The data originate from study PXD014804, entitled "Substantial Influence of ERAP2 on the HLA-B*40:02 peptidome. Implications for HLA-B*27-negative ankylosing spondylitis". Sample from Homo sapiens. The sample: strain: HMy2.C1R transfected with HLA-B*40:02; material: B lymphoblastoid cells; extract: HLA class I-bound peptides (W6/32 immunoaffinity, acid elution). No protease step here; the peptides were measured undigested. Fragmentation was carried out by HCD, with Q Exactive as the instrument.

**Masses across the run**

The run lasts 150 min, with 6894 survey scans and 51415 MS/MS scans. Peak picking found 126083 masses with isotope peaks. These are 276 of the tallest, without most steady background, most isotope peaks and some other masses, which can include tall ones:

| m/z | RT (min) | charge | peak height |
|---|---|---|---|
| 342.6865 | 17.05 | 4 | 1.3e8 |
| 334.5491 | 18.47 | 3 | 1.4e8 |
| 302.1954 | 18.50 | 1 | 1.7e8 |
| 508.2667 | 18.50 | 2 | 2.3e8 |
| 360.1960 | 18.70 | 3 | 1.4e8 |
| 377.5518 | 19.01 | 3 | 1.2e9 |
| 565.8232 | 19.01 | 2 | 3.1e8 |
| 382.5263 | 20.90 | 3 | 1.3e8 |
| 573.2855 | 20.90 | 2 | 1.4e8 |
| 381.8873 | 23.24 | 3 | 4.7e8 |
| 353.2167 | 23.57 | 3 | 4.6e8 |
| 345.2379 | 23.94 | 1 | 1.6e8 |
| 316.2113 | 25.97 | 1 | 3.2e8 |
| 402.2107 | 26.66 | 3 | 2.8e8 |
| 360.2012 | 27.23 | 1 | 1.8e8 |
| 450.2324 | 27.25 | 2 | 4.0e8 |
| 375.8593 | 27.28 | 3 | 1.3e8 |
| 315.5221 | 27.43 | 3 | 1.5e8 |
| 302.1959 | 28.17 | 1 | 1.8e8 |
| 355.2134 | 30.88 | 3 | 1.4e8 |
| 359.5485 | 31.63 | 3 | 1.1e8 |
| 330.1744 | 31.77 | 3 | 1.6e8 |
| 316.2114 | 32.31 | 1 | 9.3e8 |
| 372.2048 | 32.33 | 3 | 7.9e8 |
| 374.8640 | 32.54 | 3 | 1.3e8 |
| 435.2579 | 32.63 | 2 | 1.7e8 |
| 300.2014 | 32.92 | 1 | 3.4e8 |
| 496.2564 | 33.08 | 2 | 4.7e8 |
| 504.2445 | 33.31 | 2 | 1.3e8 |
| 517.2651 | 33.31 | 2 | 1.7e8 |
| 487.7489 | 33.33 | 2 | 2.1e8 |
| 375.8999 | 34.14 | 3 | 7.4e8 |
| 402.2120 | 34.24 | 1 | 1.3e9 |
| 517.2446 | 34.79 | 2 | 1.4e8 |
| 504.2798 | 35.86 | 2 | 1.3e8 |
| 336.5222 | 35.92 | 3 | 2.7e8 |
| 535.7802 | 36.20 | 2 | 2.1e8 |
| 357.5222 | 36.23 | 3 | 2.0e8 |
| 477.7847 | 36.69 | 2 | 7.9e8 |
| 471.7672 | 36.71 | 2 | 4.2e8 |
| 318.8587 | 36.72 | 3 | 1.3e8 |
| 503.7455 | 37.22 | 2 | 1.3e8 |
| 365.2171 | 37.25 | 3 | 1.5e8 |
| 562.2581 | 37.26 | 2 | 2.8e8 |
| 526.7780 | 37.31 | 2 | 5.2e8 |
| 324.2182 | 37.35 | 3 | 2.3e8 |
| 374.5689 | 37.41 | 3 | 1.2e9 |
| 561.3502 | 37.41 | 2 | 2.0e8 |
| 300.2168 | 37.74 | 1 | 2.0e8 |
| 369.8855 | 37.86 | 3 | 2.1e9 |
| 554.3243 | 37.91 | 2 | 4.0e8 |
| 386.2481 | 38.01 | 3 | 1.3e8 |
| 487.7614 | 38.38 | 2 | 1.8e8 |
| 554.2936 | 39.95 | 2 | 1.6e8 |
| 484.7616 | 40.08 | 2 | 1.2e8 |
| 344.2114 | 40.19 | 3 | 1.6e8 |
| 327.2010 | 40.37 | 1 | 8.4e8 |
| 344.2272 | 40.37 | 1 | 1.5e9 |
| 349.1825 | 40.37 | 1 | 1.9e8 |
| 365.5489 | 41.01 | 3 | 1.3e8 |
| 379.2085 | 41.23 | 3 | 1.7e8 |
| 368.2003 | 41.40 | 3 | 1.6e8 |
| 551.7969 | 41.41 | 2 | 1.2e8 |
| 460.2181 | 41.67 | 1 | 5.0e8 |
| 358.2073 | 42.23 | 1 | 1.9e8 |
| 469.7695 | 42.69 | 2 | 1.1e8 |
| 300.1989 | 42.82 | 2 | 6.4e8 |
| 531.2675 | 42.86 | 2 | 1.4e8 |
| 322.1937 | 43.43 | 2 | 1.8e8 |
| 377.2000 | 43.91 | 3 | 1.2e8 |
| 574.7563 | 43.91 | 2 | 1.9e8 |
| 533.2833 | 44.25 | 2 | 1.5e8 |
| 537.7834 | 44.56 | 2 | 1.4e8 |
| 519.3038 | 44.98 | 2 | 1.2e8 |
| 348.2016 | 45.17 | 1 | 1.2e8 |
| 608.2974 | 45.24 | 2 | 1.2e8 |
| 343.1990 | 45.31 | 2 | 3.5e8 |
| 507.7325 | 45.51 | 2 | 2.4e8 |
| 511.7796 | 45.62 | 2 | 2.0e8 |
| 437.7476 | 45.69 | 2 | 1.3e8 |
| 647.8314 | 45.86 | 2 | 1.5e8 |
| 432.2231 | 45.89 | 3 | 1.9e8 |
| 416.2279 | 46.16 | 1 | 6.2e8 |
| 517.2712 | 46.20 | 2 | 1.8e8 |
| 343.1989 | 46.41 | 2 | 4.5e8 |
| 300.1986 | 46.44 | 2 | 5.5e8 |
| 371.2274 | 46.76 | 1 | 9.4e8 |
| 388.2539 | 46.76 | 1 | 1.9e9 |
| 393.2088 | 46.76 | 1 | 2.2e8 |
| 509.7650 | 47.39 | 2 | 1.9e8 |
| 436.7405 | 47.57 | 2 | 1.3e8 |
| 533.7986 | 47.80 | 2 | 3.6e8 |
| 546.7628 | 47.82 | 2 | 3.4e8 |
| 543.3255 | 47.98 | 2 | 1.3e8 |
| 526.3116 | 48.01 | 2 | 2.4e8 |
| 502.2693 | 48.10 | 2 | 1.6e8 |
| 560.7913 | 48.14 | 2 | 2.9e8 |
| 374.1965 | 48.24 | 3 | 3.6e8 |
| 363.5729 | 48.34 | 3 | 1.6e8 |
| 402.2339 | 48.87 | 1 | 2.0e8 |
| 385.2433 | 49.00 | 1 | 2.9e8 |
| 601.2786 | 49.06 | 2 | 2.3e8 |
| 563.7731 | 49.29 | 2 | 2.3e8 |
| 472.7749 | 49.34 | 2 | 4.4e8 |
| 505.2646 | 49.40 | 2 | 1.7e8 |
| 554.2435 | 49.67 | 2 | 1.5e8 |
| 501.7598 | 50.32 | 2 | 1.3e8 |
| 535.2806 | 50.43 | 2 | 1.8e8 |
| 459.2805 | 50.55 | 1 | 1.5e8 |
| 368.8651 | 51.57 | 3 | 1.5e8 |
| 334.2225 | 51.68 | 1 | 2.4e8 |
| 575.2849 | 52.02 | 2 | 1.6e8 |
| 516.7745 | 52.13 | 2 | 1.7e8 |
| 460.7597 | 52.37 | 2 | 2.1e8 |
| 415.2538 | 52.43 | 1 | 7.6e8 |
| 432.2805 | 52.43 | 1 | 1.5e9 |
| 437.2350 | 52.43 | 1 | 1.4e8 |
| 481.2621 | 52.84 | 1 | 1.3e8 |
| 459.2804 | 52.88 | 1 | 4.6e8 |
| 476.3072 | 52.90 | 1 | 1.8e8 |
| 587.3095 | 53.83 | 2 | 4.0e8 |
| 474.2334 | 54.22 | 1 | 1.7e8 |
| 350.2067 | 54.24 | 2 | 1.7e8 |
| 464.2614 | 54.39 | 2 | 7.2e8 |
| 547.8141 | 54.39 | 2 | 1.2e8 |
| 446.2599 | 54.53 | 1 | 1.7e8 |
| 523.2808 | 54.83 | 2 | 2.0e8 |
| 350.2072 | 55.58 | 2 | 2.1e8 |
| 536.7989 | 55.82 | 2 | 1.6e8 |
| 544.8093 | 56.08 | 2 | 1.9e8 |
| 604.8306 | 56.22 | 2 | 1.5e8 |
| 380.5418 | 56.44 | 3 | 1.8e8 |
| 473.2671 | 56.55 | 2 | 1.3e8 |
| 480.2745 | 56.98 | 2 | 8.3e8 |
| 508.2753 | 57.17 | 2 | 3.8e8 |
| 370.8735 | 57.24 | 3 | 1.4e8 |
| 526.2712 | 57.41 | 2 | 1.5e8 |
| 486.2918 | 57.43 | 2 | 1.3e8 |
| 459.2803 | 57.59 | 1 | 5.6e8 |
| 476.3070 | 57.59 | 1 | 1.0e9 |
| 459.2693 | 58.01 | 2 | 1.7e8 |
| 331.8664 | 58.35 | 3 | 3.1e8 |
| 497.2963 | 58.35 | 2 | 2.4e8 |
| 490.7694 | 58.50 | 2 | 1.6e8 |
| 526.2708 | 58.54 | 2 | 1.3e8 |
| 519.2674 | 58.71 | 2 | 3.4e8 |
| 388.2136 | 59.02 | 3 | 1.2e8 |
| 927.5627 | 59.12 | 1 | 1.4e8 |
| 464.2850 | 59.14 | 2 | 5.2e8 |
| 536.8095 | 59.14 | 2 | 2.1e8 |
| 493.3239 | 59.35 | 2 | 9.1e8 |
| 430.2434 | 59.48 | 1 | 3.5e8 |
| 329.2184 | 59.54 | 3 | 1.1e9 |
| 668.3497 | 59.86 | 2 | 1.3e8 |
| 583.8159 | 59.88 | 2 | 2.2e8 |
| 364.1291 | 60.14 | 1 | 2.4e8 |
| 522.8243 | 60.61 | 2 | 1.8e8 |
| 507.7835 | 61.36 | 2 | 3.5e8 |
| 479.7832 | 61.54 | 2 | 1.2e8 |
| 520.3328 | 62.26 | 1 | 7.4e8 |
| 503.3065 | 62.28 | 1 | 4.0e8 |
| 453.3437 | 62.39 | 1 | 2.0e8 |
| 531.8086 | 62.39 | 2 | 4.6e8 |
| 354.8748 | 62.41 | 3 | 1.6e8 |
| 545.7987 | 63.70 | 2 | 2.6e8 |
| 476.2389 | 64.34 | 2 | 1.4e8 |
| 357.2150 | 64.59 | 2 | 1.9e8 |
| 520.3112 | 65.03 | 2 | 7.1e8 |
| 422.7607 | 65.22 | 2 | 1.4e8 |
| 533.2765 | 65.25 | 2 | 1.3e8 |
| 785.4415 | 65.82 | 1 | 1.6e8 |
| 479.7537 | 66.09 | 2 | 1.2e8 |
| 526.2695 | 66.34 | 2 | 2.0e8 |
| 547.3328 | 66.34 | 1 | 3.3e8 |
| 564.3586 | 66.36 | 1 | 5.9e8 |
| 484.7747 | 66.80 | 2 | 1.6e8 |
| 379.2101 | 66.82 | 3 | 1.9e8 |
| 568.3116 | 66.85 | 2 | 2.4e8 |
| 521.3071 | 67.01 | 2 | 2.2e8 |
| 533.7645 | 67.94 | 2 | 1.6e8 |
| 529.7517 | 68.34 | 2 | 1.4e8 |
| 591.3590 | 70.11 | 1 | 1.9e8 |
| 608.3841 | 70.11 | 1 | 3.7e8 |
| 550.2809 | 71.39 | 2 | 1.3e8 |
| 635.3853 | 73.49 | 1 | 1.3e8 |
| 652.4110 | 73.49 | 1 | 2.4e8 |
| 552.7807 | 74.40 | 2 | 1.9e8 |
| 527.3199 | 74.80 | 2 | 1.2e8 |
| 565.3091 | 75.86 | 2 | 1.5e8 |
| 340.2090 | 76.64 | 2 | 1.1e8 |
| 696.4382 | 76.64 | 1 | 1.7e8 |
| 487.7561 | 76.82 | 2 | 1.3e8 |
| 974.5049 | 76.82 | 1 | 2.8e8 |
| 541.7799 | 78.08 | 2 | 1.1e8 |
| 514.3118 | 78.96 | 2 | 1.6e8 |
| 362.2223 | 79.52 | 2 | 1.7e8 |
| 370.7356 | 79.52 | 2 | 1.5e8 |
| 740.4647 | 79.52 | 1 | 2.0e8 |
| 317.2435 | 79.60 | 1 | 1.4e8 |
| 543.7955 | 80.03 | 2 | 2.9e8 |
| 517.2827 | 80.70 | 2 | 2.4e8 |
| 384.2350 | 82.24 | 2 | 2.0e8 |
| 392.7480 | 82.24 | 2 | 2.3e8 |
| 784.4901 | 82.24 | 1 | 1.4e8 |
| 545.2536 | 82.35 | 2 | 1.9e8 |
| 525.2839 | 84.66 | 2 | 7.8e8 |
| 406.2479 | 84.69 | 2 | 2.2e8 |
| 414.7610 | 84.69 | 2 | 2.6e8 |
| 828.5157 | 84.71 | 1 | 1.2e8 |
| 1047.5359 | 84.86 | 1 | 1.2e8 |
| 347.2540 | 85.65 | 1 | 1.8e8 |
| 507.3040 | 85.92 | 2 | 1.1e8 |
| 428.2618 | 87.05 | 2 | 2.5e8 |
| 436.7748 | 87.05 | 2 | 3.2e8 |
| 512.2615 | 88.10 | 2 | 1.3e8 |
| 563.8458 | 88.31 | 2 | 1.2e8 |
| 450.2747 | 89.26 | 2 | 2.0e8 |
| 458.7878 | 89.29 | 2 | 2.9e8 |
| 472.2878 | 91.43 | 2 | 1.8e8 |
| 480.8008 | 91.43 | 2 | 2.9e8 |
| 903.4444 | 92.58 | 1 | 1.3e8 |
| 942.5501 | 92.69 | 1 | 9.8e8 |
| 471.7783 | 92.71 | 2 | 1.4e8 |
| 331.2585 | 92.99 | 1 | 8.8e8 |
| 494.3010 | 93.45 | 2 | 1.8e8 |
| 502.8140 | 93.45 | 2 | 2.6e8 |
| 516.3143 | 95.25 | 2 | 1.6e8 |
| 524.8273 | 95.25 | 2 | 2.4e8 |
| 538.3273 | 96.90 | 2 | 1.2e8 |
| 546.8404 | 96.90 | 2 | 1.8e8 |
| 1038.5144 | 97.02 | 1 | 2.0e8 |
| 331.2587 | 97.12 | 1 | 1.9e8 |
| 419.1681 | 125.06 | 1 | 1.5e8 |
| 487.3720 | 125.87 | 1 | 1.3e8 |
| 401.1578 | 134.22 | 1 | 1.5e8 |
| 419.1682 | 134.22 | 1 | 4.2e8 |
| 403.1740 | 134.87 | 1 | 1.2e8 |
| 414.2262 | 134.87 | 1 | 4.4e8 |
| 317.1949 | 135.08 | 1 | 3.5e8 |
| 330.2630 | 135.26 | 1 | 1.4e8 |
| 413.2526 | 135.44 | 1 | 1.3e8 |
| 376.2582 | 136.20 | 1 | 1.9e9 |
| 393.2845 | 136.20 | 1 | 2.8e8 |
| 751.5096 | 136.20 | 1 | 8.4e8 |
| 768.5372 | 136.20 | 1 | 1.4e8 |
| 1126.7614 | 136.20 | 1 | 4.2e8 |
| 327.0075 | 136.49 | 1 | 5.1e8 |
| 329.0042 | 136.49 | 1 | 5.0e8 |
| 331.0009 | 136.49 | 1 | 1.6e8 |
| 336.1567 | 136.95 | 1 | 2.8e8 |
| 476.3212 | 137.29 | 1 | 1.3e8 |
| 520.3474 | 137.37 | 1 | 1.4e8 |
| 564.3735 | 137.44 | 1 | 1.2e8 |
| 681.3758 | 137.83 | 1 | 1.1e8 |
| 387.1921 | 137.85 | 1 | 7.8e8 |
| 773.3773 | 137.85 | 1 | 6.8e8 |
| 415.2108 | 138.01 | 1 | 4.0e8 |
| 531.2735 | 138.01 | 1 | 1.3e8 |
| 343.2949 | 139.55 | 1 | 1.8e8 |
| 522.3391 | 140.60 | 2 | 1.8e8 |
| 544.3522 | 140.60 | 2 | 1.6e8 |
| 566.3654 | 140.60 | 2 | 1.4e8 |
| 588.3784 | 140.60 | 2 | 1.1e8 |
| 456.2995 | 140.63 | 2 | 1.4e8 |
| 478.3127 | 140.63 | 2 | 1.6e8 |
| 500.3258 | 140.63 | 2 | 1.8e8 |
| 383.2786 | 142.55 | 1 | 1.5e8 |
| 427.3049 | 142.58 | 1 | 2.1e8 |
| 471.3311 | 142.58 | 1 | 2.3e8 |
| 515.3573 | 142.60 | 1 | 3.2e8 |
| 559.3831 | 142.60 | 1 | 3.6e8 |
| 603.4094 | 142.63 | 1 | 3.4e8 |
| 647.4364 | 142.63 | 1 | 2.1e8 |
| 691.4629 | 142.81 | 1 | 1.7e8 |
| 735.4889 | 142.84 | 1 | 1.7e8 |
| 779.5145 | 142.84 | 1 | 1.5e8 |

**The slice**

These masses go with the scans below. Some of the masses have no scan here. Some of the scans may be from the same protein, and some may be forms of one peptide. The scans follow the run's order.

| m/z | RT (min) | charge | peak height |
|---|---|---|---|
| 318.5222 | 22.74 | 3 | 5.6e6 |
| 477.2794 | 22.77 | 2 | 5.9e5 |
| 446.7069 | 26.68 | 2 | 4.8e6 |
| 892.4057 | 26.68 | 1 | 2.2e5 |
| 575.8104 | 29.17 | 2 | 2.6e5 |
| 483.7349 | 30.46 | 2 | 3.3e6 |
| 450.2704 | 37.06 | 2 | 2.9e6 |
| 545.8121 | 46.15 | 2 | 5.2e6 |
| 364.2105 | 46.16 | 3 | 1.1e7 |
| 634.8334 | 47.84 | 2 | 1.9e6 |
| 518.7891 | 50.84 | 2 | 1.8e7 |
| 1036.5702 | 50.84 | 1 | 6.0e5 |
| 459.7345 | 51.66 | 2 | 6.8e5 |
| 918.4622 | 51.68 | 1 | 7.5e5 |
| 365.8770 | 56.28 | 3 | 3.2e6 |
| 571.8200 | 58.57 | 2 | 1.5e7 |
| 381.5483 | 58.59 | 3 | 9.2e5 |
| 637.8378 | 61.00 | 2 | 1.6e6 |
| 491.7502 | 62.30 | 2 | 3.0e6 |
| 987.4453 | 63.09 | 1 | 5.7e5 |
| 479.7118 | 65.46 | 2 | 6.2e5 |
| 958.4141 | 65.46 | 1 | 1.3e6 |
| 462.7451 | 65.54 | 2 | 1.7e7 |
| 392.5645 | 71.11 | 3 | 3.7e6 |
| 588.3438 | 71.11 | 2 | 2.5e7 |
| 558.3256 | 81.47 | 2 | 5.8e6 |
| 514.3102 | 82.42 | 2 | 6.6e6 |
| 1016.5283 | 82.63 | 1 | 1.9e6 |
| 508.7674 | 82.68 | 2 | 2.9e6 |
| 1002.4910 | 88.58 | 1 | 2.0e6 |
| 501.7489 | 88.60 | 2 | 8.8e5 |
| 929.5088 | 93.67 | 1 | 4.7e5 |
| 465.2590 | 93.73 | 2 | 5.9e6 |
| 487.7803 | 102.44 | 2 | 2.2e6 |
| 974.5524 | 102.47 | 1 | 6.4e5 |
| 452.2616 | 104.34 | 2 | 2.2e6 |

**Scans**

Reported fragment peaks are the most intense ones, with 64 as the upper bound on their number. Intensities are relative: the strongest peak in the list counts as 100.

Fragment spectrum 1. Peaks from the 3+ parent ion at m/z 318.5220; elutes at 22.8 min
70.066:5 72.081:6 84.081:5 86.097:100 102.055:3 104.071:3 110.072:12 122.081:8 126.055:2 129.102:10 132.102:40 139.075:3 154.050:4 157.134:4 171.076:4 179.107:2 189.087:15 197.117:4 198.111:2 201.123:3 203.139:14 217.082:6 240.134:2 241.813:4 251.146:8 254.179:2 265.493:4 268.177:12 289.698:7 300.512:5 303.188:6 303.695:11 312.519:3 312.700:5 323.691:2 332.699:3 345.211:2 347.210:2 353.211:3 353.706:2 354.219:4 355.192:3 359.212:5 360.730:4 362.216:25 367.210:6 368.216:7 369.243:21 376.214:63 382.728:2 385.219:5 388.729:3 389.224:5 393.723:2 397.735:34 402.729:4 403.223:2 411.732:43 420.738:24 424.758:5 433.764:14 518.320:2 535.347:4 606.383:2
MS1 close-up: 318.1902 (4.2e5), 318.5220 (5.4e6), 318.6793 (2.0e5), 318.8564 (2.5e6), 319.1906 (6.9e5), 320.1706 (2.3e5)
Peptide call: SEKRLHAL, probability 0.99
Source protein: E3 ubiquitin-protein ligase TM129 (TMEM129, A0AVI4)
Marked peaks:
ion	m/z
y1	132.102
y2	203.139
y6++	369.243
y7++	433.764
b2	217.082
b4++	251.146
b6++	376.214
b7++	411.732
y6-NH3++	360.730
y7-H2O++	424.758
b6-H2O++	367.210
b7-H2O++	402.729
b7-NH3++	403.223
a2	189.087
p-H2O+++	312.519
internal-KRLH	535.347
Imm-K-NH3	84.081
Imm-L/I	86.097
Imm-E	102.055
Imm-H	110.072

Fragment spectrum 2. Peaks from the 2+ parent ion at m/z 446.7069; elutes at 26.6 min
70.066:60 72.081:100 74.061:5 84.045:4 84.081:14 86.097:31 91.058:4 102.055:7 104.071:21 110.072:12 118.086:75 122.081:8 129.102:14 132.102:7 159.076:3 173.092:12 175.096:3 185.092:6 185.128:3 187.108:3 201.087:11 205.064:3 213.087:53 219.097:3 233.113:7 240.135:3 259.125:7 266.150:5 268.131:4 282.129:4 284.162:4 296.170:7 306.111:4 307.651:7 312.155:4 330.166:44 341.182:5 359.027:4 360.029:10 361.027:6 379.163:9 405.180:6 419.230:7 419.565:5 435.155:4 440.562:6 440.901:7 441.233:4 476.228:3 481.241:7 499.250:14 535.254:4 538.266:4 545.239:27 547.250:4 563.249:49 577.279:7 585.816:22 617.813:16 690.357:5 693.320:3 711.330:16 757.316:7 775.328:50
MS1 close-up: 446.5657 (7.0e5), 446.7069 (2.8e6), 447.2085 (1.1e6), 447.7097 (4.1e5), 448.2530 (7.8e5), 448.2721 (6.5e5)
Peptide call: KEM[Oxidation]GTPDV, probability 0.99
Source protein: Large ribosomal subunit protein eL31 (RPL31, P62899)
Marked peaks:
ion	m/z
y1	118.086
y2	233.113
y3	330.166
b3	405.180
b5	563.249
b5++	282.129
b7	775.328
y3-H2O	312.155
b2-H2O	240.135
b3-CH4SO	341.182
b5-CH4SO	499.250
b5-H2O	545.239
b7-CH4SO	711.330
b7-H2O	757.316
b7-H2O++	379.163
a5	535.254
internal-GT	159.076
internal-PD-CO	185.092
internal-M[Oxidation]G	205.064
internal-PD	213.087
internal-M[Oxidation]GT	306.111
internal-EM[Oxidation]GT	435.155
Imm-P	70.066
Imm-V	72.081
Imm-T	74.061
Imm-E-H2O	84.045
Imm-K-NH3	84.081
Imm-E	102.055

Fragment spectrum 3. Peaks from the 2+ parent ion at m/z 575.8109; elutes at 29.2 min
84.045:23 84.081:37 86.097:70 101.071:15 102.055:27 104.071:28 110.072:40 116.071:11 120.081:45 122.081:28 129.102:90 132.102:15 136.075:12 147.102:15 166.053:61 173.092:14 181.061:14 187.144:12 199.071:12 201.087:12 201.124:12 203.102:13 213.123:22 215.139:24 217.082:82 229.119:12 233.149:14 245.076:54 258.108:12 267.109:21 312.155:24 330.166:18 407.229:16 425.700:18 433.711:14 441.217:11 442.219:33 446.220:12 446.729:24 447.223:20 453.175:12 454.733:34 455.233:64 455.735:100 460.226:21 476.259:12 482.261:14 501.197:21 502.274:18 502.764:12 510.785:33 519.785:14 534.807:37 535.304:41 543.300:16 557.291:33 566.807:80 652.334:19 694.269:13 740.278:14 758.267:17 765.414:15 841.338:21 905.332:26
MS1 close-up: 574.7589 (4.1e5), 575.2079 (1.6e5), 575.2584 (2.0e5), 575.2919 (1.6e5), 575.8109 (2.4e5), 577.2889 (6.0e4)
Peptide call: QEKISGKM[Oxidation]TL, probability 0.75
Source protein: Phosducin-like protein (PDCL, Q13371), if the peptide is right
Marked peaks:
ion	m/z
y1	132.102
y2	233.149
y6	652.334
y7	765.414
b2	258.108
y2-H2O	215.139
b4-NH3	482.261
a1	101.071
p-H2O++	566.807
Imm-E-H2O	84.045
Imm-K-NH3	84.081
Imm-L/I	86.097
Imm-E	102.055

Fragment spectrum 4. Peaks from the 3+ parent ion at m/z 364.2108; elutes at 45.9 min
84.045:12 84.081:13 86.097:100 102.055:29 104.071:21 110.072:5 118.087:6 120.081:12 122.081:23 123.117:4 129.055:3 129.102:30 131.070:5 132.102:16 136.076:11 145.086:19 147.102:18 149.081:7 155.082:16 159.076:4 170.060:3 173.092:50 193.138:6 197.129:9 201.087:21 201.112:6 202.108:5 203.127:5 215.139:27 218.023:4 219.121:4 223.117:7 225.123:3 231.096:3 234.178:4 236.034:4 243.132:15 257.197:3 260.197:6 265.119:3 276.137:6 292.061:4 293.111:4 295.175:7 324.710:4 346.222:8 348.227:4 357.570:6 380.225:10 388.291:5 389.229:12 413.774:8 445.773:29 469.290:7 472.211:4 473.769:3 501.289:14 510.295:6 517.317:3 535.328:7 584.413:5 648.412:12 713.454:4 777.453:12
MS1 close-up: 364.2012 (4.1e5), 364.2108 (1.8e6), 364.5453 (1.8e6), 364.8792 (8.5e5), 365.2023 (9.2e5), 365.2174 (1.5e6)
Peptide call: AEIEIM[Oxidation]KKL, probability 0.99
Source protein: Insulin-like growth factor 2 mRNA-binding protein 2 (IGF2BP2, Q9Y6M1)
Marked peaks:
ion	m/z
y1	132.102
y2	260.197
y3	388.291
y4	535.328
y5	648.412
y5++	324.710
y6	777.453
y6++	389.229
y7++	445.773
y8++	510.295
b2	201.087
y4-H2O	517.317
y5-CH4SO	584.413
y6-CH4SO	713.454
y6-H2O++	380.225
y7-CH4SO++	413.774
y8-H2O++	501.289
a2	173.092
internal-EI-CO	215.139
internal-EI-H2O	225.123
internal-EI	243.132
internal-KK	257.197
internal-M[Oxidation]K	276.137
Imm-E-H2O	84.045
Imm-K-NH3	84.081
Imm-L/I	86.097
Imm-E	102.055

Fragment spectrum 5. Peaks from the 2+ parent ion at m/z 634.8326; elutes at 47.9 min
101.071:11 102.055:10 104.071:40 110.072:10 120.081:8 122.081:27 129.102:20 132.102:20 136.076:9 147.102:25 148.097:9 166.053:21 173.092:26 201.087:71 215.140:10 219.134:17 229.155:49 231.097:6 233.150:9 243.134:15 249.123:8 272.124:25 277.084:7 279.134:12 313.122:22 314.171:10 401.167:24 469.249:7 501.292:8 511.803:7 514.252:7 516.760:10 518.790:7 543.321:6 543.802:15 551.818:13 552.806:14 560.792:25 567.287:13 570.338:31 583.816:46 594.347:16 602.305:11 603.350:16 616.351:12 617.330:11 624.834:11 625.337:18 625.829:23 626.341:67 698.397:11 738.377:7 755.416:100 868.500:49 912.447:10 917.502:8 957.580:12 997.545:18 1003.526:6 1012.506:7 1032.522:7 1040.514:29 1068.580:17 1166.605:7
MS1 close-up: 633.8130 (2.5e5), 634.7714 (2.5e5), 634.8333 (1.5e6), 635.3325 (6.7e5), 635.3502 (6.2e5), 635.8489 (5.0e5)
Peptide call: AEAELGQGRQPL, probability 0.99
Source protein: Mitochondrial ribosome-associated GTPase 2 (MTG2, Q9H4K7)
Marked peaks:
ion	m/z
y1	132.102
y2	229.155
y5	570.338
y6	698.397
y7	755.416
y8	868.500
y9	997.545
y10	1068.580
b2	201.087
b3	272.124
b4	401.167
b5	514.252
b9	912.447
b10	1040.514
a2	173.092
p-H2O++	625.829
internal-EL-CO	215.140
internal-EL	243.134
internal-AEL	314.171
Imm-Q	101.071
Imm-E	102.055

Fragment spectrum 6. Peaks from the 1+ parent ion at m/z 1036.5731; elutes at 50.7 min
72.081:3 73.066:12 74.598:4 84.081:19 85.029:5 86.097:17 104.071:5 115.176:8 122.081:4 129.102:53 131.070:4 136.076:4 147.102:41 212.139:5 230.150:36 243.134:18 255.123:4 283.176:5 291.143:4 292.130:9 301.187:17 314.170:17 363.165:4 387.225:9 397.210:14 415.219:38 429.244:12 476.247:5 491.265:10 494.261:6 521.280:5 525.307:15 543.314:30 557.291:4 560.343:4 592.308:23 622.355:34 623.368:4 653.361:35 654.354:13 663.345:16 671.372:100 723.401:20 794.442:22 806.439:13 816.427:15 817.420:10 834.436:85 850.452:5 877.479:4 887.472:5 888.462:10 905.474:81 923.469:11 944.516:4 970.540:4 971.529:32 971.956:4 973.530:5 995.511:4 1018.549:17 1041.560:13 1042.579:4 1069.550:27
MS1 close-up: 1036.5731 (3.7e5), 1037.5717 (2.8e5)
Peptide call: IEATKQYAL, probability 0.99
Source protein: B-cell linker protein (BLNK, Q8WV28)
Marked peaks:
ion	m/z
y4	494.261
y5	622.355
y6	723.401
y7	794.442
b2	243.134
b3	314.170
b4	415.219
b5	543.314
b6	671.372
b7	834.436
b8	905.474
y4-H2O	476.247
b4-H2O	397.210
b5-H2O	525.307
b6-H2O	653.361
b7-H2O	816.427
a4	387.225
a7	806.439
a8	877.479
p-H2O	1018.549
internal-TK-H2O	212.139
internal-TK	230.150
internal-ATK-H2O	283.176
internal-QY	292.130
internal-ATK	301.187
internal-QYA	363.165
internal-ATKQ	429.244
Imm-K-NH3	84.081
Imm-L/I	86.097
Imm-Y	136.076

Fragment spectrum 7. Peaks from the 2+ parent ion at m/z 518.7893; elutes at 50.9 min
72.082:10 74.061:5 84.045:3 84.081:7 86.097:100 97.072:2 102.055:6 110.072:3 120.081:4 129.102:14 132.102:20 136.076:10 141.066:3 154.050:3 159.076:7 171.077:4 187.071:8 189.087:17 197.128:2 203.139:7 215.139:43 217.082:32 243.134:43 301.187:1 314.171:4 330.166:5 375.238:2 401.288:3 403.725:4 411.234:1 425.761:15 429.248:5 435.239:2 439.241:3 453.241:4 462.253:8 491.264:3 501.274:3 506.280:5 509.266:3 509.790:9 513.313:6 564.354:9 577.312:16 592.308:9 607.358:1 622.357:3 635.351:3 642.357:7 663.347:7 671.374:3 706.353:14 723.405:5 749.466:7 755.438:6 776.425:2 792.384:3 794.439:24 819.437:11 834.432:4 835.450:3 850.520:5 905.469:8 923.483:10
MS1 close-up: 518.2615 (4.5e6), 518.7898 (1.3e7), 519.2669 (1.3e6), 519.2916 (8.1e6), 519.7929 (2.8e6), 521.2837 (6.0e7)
The same neutral mass as scan 6, at another charge and at about the same time. The peaks in common include that scan's b2, b3, b6, b7, b8, y5, y6 and y7.
Peptide call: IEATKQYAL, probability 0.99
Source protein: B-cell linker protein (BLNK, Q8WV28)
Marked peaks:
ion	m/z
y1	132.102
y2	203.139
y5	622.357
y6	723.405
y7	794.439
y8	923.483
b2	243.134
b3	314.171
b6	671.374
b7	834.432
b8	905.469
b8++	453.241
y7-H2O	776.425
a2	215.139
internal-ATK	301.187
internal-ATKQ	429.248
internal-KQYA	491.264
Imm-T	74.061
Imm-E-H2O	84.045
Imm-K-NH3	84.081
Imm-L/I	86.097
Imm-E	102.055
Imm-Y	136.076

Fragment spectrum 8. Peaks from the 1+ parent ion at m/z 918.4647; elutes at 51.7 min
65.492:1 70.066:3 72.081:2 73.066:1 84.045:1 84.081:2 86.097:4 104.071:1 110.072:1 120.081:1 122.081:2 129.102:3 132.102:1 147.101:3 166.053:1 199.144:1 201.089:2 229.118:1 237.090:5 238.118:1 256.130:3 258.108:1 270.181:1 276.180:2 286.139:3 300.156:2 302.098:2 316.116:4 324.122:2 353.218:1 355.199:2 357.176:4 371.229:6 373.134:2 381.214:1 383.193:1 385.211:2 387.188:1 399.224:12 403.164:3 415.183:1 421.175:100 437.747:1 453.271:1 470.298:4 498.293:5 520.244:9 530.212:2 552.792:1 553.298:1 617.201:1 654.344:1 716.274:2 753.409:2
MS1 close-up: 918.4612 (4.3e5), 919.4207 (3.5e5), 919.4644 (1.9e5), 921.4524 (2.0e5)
Peptide call: VEGIVPSAM[Oxidation], probability 0.98
Source protein: C-terminal-binding protein 1 (CTBP1, Q13363)
Marked peaks:
ion	m/z
y1	166.053
y2	237.090
y3	324.122
y4	421.175
y5	520.244
b2	229.118
b3	286.139
b4	399.224
b5	498.293
b8	753.409
y4-CH4SO	357.176
y4-H2O	403.164
b4-H2O	381.214
a4	371.229
a5	470.298
internal-PSA-H2O	238.118
internal-PSA	256.130
internal-GIV	270.181
internal-EGI	300.156
internal-VPSA	355.199
Imm-P	70.066
Imm-V	72.081
Imm-E-H2O	84.045
Imm-L/I	86.097

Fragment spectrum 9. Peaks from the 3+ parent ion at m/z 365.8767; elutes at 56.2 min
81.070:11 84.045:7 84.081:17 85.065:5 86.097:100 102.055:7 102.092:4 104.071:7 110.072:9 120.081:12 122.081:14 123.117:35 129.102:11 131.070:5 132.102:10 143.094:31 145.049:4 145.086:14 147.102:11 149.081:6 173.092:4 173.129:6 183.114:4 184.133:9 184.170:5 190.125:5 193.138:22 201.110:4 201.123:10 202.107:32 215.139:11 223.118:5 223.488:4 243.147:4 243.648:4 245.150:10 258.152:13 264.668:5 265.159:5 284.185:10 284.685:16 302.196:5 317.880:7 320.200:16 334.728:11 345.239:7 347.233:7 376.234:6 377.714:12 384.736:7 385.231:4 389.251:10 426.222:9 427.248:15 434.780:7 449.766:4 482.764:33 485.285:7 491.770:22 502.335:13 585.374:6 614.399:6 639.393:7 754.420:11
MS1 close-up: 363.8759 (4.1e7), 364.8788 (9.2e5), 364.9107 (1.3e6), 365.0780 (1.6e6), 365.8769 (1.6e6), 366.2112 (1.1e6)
Peptide call: LEVDHIRTI, probability 0.99
Source protein: Sterol O-acyltransferase 1 (SOAT1, P35610)
Marked peaks:
ion	m/z
y1	132.102
y3	389.251
y4	502.335
y5	639.393
y5++	320.200
y6	754.420
y6++	377.714
y7++	427.248
y8++	491.770
b8++	482.764
a2	215.139
Imm-E-H2O	84.045
Imm-L/I	86.097
Imm-E	102.055
Imm-H	110.072

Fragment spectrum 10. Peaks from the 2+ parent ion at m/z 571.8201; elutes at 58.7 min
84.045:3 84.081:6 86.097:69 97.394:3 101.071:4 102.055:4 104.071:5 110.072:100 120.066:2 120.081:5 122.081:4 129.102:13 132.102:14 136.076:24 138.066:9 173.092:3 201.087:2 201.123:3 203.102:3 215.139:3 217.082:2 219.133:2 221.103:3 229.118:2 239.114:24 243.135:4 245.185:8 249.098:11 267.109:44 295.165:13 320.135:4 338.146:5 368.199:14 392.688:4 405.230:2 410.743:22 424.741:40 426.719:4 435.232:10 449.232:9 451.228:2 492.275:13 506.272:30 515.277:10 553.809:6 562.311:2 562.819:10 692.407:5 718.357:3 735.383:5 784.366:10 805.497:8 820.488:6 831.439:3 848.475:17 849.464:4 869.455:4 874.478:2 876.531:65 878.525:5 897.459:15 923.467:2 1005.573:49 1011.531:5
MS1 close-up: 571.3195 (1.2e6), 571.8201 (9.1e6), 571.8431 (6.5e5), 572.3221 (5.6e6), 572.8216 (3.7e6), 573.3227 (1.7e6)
Peptide call: HEALRQIYL, probability 0.99
Source protein: Carnitine O-palmitoyltransferase 1, liver isoform (CPT1A, P50416)
Marked peaks:
ion	m/z
y1	132.102
y2	295.165
y5	692.407
y6	805.497
y7	876.531
y8	1005.573
b2	267.109
b3	338.146
b4	451.228
b6	735.383
b6++	368.199
b7	848.475
b7++	424.741
b8	1011.531
b8++	506.272
b2-H2O	249.098
b3-H2O	320.135
b6-NH3	718.357
a2	239.114
p-H2O++	562.819
internal-EA-CO	173.092
internal-EA	201.087
Imm-E-H2O	84.045
Imm-L/I	86.097
Imm-Q	101.071
Imm-E	102.055
Imm-H	110.072
Imm-Y	136.076

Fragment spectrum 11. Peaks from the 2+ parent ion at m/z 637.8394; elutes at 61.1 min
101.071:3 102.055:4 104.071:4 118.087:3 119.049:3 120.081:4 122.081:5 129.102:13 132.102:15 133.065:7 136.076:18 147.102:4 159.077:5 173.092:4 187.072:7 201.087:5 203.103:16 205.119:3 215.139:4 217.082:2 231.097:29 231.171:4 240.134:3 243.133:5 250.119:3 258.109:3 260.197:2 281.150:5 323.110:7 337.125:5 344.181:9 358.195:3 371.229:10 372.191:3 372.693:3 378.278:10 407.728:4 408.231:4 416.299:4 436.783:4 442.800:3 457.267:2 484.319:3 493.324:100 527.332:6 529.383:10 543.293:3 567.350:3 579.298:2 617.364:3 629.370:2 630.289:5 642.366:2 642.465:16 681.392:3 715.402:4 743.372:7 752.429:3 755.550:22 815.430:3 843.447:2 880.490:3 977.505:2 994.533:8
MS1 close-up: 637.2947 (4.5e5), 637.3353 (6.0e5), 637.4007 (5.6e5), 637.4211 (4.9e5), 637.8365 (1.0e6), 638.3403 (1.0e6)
Peptide call: KELPVNAQNYV, probability 0.90
Source protein: Adenylosuccinate synthetase isozyme 2 (ADSS2, P30520)
Marked peaks:
ion	m/z
y1	118.087
y2	281.150
b3	371.229
b5	567.350
b6	681.392
b7	752.429
b8	880.490
b9	994.533
b10++	579.298
b2-H2O	240.134
b9-NH3	977.505
Imm-Q	101.071
Imm-E	102.055
Imm-Y	136.076

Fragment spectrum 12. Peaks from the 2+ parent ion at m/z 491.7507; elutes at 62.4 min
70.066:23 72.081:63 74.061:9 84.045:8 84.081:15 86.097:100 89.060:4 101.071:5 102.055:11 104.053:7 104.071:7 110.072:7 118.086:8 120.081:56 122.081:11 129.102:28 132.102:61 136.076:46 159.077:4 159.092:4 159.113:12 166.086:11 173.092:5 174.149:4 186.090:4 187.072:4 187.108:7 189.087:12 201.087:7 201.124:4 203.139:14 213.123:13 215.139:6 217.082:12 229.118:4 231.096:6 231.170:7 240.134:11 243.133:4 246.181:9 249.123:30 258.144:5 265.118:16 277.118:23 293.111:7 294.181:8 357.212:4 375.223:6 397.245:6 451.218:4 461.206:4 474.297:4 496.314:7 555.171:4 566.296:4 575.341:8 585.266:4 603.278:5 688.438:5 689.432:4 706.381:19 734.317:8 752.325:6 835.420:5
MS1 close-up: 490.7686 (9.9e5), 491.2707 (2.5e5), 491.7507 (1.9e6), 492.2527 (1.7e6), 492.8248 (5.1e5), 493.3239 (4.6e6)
Peptide call: FEMTVEKV, probability 0.99
Source protein: Gametogenetin-binding protein 2 (GGNBP2, Q9H3C7)
Marked peaks:
ion	m/z
y1	118.086
y2	246.181
y3	375.223
y4	474.297
y5	575.341
y6	706.381
y7	835.420
b2	277.118
y3-H2O	357.212
a2	249.123
internal-EMTV	461.206
Imm-V	72.081
Imm-T	74.061
Imm-E-H2O	84.045
Imm-K-NH3	84.081
Imm-E	102.055
Imm-M	104.053
Imm-F	120.081

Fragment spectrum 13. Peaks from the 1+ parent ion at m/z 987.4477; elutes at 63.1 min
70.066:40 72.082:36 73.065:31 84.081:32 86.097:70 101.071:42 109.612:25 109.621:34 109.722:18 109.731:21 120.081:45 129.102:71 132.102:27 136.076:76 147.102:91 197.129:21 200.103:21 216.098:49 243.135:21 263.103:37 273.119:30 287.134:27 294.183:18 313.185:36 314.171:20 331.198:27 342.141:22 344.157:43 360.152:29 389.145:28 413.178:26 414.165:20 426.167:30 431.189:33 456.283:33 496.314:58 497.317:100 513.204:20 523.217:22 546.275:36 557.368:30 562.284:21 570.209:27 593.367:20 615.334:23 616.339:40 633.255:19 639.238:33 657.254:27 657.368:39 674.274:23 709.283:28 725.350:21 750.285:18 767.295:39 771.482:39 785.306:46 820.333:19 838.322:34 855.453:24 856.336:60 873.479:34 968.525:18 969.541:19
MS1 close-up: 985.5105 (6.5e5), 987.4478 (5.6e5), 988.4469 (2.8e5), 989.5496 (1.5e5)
Peptide call: FDYSGSQAI, probability 0.90
Source protein: Multifunctional protein CAD (CAD, P27708)
Marked peaks:
ion	m/z
y1	132.102
y3	331.198
y6	562.284
y7	725.350
b2	263.103
b3	426.167
b4	513.204
b6	657.254
b7	785.306
b8	856.336
y3-H2O	313.185
b6-H2O	639.238
b7-H2O	767.295
internal-GSQ	273.119
internal-SQA	287.134
internal-GSQA	344.157
internal-SGSQ	360.152
Imm-L/I	86.097
Imm-Q	101.071
Imm-F	120.081
Imm-Y	136.076

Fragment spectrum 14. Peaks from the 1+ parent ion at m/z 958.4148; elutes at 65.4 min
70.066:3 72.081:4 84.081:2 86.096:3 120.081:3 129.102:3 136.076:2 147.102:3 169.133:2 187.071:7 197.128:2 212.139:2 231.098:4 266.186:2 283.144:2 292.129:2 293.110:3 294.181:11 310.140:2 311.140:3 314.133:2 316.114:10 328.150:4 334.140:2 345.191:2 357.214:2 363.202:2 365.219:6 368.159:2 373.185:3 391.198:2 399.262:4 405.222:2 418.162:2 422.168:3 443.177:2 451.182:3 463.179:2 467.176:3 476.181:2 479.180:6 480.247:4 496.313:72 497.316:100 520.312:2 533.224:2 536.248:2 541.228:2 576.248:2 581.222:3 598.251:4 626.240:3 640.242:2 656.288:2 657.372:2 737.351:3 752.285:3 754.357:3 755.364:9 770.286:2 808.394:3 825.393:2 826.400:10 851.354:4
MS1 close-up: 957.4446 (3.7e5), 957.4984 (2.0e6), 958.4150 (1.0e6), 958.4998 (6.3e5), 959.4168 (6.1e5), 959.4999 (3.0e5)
Peptide call: GEEYFGSVA, probability 0.90
Source protein: B-cell linker protein (BLNK, Q8WV28)
Marked peaks:
ion	m/z
y5	480.247
b2	187.071
b3	316.114
b4	479.180
b5	626.240
b7	770.286
b7-H2O	752.285
b8-H2O	851.354
a4	451.182
a5	598.251
Imm-V	72.081
Imm-F	120.081
Imm-Y	136.076

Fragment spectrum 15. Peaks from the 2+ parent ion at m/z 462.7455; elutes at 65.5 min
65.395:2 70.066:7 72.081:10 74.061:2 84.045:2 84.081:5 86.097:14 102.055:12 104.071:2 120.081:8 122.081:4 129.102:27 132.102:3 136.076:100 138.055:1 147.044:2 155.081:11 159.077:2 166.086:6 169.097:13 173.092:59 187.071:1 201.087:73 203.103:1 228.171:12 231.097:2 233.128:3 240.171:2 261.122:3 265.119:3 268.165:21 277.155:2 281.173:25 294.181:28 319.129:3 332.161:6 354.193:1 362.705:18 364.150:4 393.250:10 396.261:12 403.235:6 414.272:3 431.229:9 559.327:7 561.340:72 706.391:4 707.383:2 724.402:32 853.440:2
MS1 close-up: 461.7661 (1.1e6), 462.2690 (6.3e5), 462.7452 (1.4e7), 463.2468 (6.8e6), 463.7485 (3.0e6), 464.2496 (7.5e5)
Peptide call: AEYPAVKF, probability 0.99
Source protein: Phosducin-like protein (PDCL, Q13371)
Marked peaks:
ion	m/z
y1	166.086
y2	294.181
y3	393.250
y5	561.340
y5++	281.173
y6	724.402
y6++	362.705
y7	853.440
b2	201.087
b3	364.150
y2-NH3	277.155
y6-NH3	707.383
y6-NH3++	354.193
a2	173.092
internal-PA	169.097
internal-VK	228.171
internal-YP-CO	233.128
internal-YP	261.122
internal-PAV	268.165
internal-YPA	332.161
internal-PAVK	396.261
internal-YPAV	431.229
Imm-P	70.066
Imm-V	72.081
Imm-E-H2O	84.045
Imm-K-NH3	84.081
Imm-E	102.055
Imm-F	120.081
Imm-Y	136.076

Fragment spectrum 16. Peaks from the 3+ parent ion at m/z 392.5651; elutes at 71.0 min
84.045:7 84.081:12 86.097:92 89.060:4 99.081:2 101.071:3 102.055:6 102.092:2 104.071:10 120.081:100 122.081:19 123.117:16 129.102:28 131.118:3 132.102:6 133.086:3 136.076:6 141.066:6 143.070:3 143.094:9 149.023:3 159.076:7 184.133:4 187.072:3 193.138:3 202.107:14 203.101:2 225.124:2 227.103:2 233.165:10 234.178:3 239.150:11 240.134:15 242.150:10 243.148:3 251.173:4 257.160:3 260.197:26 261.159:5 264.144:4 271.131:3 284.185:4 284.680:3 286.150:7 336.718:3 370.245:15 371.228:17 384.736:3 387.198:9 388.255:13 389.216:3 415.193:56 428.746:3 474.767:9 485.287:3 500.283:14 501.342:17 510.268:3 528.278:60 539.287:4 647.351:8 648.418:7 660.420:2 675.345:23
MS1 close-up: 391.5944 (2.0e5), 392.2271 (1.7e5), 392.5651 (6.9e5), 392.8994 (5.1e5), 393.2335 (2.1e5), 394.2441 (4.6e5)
Peptide call: REELFIQKL, probability 0.99
Source protein: Serine/threonine-protein phosphatase 2A 56 kDa regulatory subunit delta isoform (PPP2R5D, Q14738)
Marked peaks:
ion	m/z
y1	132.102
y2	260.197
y3	388.255
y4	501.342
y4++	251.173
b2	286.150
b3	415.193
b4	528.278
b5	675.345
y3-H2O	370.245
y3-NH3	371.228
b4-H2O	510.268
a3	387.198
a4	500.283
a5	647.351
internal-LF-CO	233.165
internal-IQ	242.150
internal-QK	257.160
internal-LF	261.159
internal-FIQ	389.216
Imm-E-H2O	84.045
Imm-K-NH3	84.081
Imm-L/I	86.097
Imm-Q	101.071
Imm-E	102.055
Imm-F	120.081

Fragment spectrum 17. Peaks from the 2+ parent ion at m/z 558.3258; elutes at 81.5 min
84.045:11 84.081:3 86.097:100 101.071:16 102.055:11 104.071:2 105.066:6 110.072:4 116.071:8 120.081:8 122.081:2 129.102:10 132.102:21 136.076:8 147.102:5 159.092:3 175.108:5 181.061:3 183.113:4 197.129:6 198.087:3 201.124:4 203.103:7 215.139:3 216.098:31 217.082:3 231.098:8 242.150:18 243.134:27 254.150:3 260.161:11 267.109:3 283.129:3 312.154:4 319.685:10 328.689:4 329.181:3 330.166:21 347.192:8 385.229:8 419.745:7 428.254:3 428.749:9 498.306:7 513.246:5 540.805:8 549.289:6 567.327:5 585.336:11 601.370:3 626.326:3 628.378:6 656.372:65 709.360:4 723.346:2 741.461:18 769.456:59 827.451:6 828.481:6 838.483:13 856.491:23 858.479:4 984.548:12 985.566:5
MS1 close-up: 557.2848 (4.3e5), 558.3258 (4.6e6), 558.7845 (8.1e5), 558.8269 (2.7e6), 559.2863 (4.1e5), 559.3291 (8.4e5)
Peptide call: REVLSALSQL, probability 0.95
Source protein: Gametogenetin-binding protein 2 (GGNBP2, Q9H3C7)
Marked peaks:
ion	m/z
y1	132.102
y2	260.161
y3	347.192
b4	498.306
b5	585.336
b6	656.372
b6++	328.689
b7	769.456
b7++	385.229
b8	856.491
b8++	428.749
b9	984.548
y2-H2O	242.150
y2-NH3	243.134
y3-H2O	329.181
y3-NH3	330.166
b5-H2O	567.327
b6-H2O++	319.685
b8-H2O	838.483
b8-H2O++	419.745
a6	628.378
a7	741.461
internal-LS-H2O	183.113
internal-SQ-H2O	198.087
internal-LS	201.124
internal-SQ	216.098
Imm-E-H2O	84.045
Imm-L/I	86.097
Imm-Q	101.071
Imm-E	102.055

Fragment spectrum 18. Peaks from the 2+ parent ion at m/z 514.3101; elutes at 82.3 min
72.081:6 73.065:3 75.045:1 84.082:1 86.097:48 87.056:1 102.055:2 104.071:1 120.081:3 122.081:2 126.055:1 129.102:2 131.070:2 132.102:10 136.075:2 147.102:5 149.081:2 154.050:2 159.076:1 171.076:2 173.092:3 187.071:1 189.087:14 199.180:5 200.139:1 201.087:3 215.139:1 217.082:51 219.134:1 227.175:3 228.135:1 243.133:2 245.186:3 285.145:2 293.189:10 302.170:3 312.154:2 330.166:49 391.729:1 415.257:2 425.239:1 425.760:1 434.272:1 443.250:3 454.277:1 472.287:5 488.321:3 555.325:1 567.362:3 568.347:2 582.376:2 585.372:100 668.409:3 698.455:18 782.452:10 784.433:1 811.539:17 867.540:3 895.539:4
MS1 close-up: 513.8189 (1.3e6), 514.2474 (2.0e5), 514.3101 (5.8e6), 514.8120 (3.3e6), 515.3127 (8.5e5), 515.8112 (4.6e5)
Peptide call: SELLPTVRL, probability 0.99
Source protein: Multifunctional protein CAD (CAD, P27708)
Marked peaks:
ion	m/z
y1	132.102
y4	488.321
y5	585.372
y5++	293.189
y6	698.455
y7	811.539
b2	217.082
b3	330.166
b4	443.250
y5-H2O	567.362
y5-NH3	568.347
b3-H2O	312.154
b4-H2O	425.239
a2	189.087
a3	302.170
a4	415.257
internal-LL-CO	199.180
internal-EL-CO	215.139
internal-LL	227.175
internal-EL	243.133
internal-PTVR	454.277
Imm-V	72.081
Imm-L/I	86.097
Imm-E	102.055

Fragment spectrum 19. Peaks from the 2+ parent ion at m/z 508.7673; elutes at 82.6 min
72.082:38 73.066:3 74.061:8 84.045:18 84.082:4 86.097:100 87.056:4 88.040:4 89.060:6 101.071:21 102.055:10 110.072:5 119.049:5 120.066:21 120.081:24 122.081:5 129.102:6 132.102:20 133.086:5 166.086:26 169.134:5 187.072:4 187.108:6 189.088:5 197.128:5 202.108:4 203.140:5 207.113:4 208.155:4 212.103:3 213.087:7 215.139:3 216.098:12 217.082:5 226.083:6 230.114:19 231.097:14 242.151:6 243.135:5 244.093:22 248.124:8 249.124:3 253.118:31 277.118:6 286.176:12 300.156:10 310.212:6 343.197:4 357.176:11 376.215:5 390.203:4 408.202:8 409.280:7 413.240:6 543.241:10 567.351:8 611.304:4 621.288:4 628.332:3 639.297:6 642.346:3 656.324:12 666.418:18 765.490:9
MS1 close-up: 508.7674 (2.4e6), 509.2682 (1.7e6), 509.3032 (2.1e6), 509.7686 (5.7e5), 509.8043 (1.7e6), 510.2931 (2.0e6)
Peptide call: NEIGELLQT, probability 0.99
Source protein: Adenylosuccinate synthetase isozyme 2 (ADSS2, P30520)
Marked peaks:
ion	m/z
y1	120.066
y2	248.124
b2	244.093
b3	357.176
b5	543.241
b6	656.324
y1-H2O	102.055
y2-H2O	230.114
y2-NH3	231.097
y3-H2O	343.197
y6-H2O	642.346
b2-H2O	226.083
b6-NH3	639.297
a1	87.056
a2	216.098
a6	628.332
internal-EIG	300.156
internal-IGEL	413.240
Imm-T	74.061
Imm-E-H2O	84.045
Imm-L/I	86.097
Imm-Q	101.071

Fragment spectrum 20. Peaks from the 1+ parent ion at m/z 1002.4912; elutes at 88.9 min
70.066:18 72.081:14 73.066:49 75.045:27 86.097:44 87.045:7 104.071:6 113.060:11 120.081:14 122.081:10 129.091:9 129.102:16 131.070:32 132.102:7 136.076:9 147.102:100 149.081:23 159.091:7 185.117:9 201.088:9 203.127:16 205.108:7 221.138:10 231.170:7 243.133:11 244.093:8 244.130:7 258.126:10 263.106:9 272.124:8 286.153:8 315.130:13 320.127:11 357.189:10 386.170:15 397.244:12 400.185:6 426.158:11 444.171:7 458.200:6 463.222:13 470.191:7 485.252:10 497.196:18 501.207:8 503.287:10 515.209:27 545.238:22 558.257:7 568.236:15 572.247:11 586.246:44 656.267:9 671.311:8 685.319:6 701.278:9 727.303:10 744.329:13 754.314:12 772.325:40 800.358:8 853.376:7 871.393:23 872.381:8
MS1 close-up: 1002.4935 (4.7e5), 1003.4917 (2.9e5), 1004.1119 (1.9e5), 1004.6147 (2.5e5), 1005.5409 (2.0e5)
Peptide call: AEADGAAWVL, probability 0.99
Source protein: Programmed cell death protein 7 (PDCD7, Q8N8D1)
Marked peaks:
ion	m/z
y1	132.102
y2	231.170
b2	201.088
b3	272.124
b5	444.171
b6	515.209
b7	586.246
b8	772.325
b9	871.393
b5-H2O	426.158
b6-H2O	497.196
b7-H2O	568.236
b8-H2O	754.314
b9-H2O	853.376
a3	244.130
a8	744.329
internal-ADG	244.093
internal-ADGA	315.130
internal-AWV	357.189
Imm-V	72.081
Imm-L/I	86.097
Imm-W	159.091

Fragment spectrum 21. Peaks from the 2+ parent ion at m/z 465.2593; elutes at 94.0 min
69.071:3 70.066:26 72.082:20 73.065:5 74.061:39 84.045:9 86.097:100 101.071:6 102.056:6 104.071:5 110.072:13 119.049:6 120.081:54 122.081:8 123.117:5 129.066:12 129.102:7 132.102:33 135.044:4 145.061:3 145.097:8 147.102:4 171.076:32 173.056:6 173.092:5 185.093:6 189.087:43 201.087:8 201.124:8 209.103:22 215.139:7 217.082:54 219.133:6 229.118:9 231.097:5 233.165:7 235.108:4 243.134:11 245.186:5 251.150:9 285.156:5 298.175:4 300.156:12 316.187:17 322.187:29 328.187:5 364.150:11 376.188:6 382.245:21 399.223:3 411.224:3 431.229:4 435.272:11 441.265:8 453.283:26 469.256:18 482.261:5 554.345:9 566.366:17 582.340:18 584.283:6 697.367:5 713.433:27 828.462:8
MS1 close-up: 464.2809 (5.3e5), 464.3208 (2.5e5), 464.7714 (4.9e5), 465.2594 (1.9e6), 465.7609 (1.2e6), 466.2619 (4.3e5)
Peptide call: TDFIAHLL, probability 0.99
Source protein: Gametogenetin-binding protein 2 (GGNBP2, Q9H3C7)
Marked peaks:
ion	m/z
y1	132.102
y2	245.186
y3	382.245
y4	453.283
y5	566.366
y6	713.433
y7	828.462
b2	217.082
b3	364.150
y4-H2O	435.272
a1	74.061
a2	189.087
internal-AH	209.103
internal-HL	251.150
internal-IAH	322.187
internal-DFI	376.188
internal-FIAH	469.256
Imm-L/I	86.097
Imm-H	110.072
Imm-F	120.081

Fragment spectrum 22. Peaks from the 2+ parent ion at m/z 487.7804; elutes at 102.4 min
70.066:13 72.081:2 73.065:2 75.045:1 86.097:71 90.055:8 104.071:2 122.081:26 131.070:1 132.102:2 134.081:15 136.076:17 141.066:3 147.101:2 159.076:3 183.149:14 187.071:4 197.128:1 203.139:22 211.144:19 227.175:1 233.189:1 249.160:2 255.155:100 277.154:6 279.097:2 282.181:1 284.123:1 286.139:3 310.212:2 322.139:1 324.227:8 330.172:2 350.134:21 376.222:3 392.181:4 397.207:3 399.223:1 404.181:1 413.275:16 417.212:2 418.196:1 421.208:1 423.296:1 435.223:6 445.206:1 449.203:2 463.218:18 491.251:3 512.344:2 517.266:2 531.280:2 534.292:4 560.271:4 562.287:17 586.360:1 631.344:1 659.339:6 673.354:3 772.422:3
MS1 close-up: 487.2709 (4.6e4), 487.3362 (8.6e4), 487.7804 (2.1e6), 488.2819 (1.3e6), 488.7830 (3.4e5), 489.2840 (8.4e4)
Peptide call: ADYLVPILA, probability 0.99
Source protein: ADP-ribosylation factor-like protein 6-interacting protein 1 (ARL6IP1, Q15041)
Marked peaks:
ion	m/z
y1	90.055
y2	203.139
y4	413.275
y5	512.344
b2	187.071
b3	350.134
b4	463.218
b5	562.287
b6	659.339
b7	772.422
b4-H2O	445.206
a2	159.076
a3	322.139
a4	435.223
a5	534.292
a6	631.344
internal-PI-CO	183.149
internal-VP	197.128
internal-PI	211.144
internal-IL	227.175
internal-YL-CO	249.160
internal-YL	277.154
internal-DY	279.097
internal-LVP	310.212
internal-PIL	324.227
internal-YLV	376.222
internal-DYL	392.181
internal-LVPI	423.296
internal-DYLV	491.251
Imm-P	70.066
Imm-V	72.081
Imm-L/I	86.097
Imm-Y	136.076

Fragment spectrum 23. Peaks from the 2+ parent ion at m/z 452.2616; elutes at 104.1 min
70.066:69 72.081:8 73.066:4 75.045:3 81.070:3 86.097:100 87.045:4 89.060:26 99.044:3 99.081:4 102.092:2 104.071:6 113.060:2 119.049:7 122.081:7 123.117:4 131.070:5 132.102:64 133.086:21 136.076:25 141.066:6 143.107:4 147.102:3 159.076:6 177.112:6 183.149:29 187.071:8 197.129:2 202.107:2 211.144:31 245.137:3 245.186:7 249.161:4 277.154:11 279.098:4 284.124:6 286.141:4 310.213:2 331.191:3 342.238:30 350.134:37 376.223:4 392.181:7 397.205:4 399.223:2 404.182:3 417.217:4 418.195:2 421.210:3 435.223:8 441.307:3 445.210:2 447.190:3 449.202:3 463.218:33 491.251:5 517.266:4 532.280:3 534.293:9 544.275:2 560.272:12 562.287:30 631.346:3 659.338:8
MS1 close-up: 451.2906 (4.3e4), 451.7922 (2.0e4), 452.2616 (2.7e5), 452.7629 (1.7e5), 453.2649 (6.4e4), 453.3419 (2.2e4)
Relative to scan 22, this peptide measures about 71.04 Da lighter. Recurring here: that scan's b2, b3, b4, b5 and b6. Shifted by that mass: scan 22's y2 to 132.102 (y1 here), y4 to 342.238 (y3 here), y5 to 441.307 (y4 here).
Peptide call: ADYLVPIL, probability 0.99
Source protein: ADP-ribosylation factor-like protein 6-interacting protein 1 (ARL6IP1, Q15041)
Marked peaks:
ion	m/z
y1	132.102
y2	245.186
y3	342.238
y4	441.307
b2	187.071
b3	350.134
b4	463.218
b5	562.287
b6	659.338
b4-H2O	445.210
b5-H2O	544.275
a2	159.076
a4	435.223
a5	534.293
a6	631.346
internal-PI-CO	183.149
internal-VP	197.129
internal-PI	211.144
internal-YL-CO	249.161
internal-YL	277.154
internal-DY	279.098
internal-LVP	310.213
internal-YLV	376.223
internal-DYL	392.181
internal-DYLV	491.251
Imm-P	70.066
Imm-V	72.081
Imm-L/I	86.097
Imm-Y	136.076

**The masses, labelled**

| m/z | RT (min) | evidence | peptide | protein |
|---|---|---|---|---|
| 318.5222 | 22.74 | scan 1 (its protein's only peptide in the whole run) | SEKRLHAL | TMEM129 (rests on one peptide) |
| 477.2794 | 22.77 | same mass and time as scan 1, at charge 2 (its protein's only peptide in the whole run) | SEKRLHAL | TMEM129 (rests on one peptide) |
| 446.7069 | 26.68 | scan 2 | KEM[Oxidation]GTPDV | RPL31 |
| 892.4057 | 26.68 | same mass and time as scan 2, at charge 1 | KEM[Oxidation]GTPDV | RPL31 |
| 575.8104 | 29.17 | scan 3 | QEKISGKM[Oxidation]TL (uncertain) | PDCL, if the peptide is right |
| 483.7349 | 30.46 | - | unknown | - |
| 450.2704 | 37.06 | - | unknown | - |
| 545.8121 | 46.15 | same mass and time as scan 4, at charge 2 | AEIEIM[Oxidation]KKL | IGF2BP2 |
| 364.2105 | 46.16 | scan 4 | AEIEIM[Oxidation]KKL | IGF2BP2 |
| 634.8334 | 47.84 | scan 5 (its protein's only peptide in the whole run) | AEAELGQGRQPL | MTG2 (rests on one peptide) |
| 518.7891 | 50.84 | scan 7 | IEATKQYAL | BLNK |
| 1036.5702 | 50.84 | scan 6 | IEATKQYAL | BLNK |
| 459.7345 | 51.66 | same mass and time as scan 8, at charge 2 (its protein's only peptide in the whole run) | VEGIVPSAM[Oxidation] | CTBP1 (rests on one peptide) |
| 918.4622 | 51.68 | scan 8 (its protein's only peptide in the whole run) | VEGIVPSAM[Oxidation] | CTBP1 (rests on one peptide) |
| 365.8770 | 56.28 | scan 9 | LEVDHIRTI | SOAT1 |
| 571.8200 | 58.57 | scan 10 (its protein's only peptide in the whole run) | HEALRQIYL | CPT1A (rests on one peptide) |
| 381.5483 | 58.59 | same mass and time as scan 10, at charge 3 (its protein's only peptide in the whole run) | HEALRQIYL | CPT1A (rests on one peptide) |
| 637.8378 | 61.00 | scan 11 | KELPVNAQNYV | ADSS2 |
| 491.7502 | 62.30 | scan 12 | FEMTVEKV | GGNBP2 |
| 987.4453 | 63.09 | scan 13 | FDYSGSQAI | CAD |
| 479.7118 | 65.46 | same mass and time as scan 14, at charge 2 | GEEYFGSVA | BLNK |
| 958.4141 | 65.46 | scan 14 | GEEYFGSVA | BLNK |
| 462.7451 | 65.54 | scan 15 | AEYPAVKF | PDCL |
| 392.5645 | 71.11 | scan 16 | REELFIQKL | PPP2R5D |
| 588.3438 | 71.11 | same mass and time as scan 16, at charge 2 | REELFIQKL | PPP2R5D |
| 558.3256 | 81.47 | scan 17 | REVLSALSQL | GGNBP2 |
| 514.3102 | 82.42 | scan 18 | SELLPTVRL | CAD |
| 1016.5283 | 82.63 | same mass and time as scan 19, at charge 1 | NEIGELLQT | ADSS2 |
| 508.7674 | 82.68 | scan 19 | NEIGELLQT | ADSS2 |
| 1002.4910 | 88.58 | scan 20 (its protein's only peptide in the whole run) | AEADGAAWVL | PDCD7 (rests on one peptide) |
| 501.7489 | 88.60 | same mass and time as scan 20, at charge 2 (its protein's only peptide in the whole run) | AEADGAAWVL | PDCD7 (rests on one peptide) |
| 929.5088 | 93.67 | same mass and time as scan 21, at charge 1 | TDFIAHLL | GGNBP2 |
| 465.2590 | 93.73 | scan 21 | TDFIAHLL | GGNBP2 |
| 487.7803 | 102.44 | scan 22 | ADYLVPILA | ARL6IP1 |
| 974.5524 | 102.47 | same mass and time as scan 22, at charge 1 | ADYLVPILA | ARL6IP1 |
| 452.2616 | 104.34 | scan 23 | ADYLVPIL | ARL6IP1 |

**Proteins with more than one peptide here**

- Scans 6, 7 and 14: 2 peptides of B-cell linker protein (BLNK, Q8WV28). These scans cover residues 401-409 and 415-423 of its 456 residues.
- Scans 11 and 19: 2 peptides of Adenylosuccinate synthetase isozyme 2 (ADSS2, P30520). These scans cover residues 315-323 and 419-429 of its 456 residues.
- Scans 12, 17 and 21: 3 peptides of Gametogenetin-binding protein 2 (GGNBP2, Q9H3C7). These scans cover residues 77-86, 265-272 and 339-346 of its 697 residues.
- Scans 13 and 18: 2 peptides of Multifunctional protein CAD (CAD, P27708). These scans cover residues 412-420 and 1326-1334 of its 2225 residues.
- Scans 22 and 23: 2 peptides of ADP-ribosylation factor-like protein 6-interacting protein 1 (ARL6IP1, Q15041). These scans cover residues 80-88 of its 203 residues.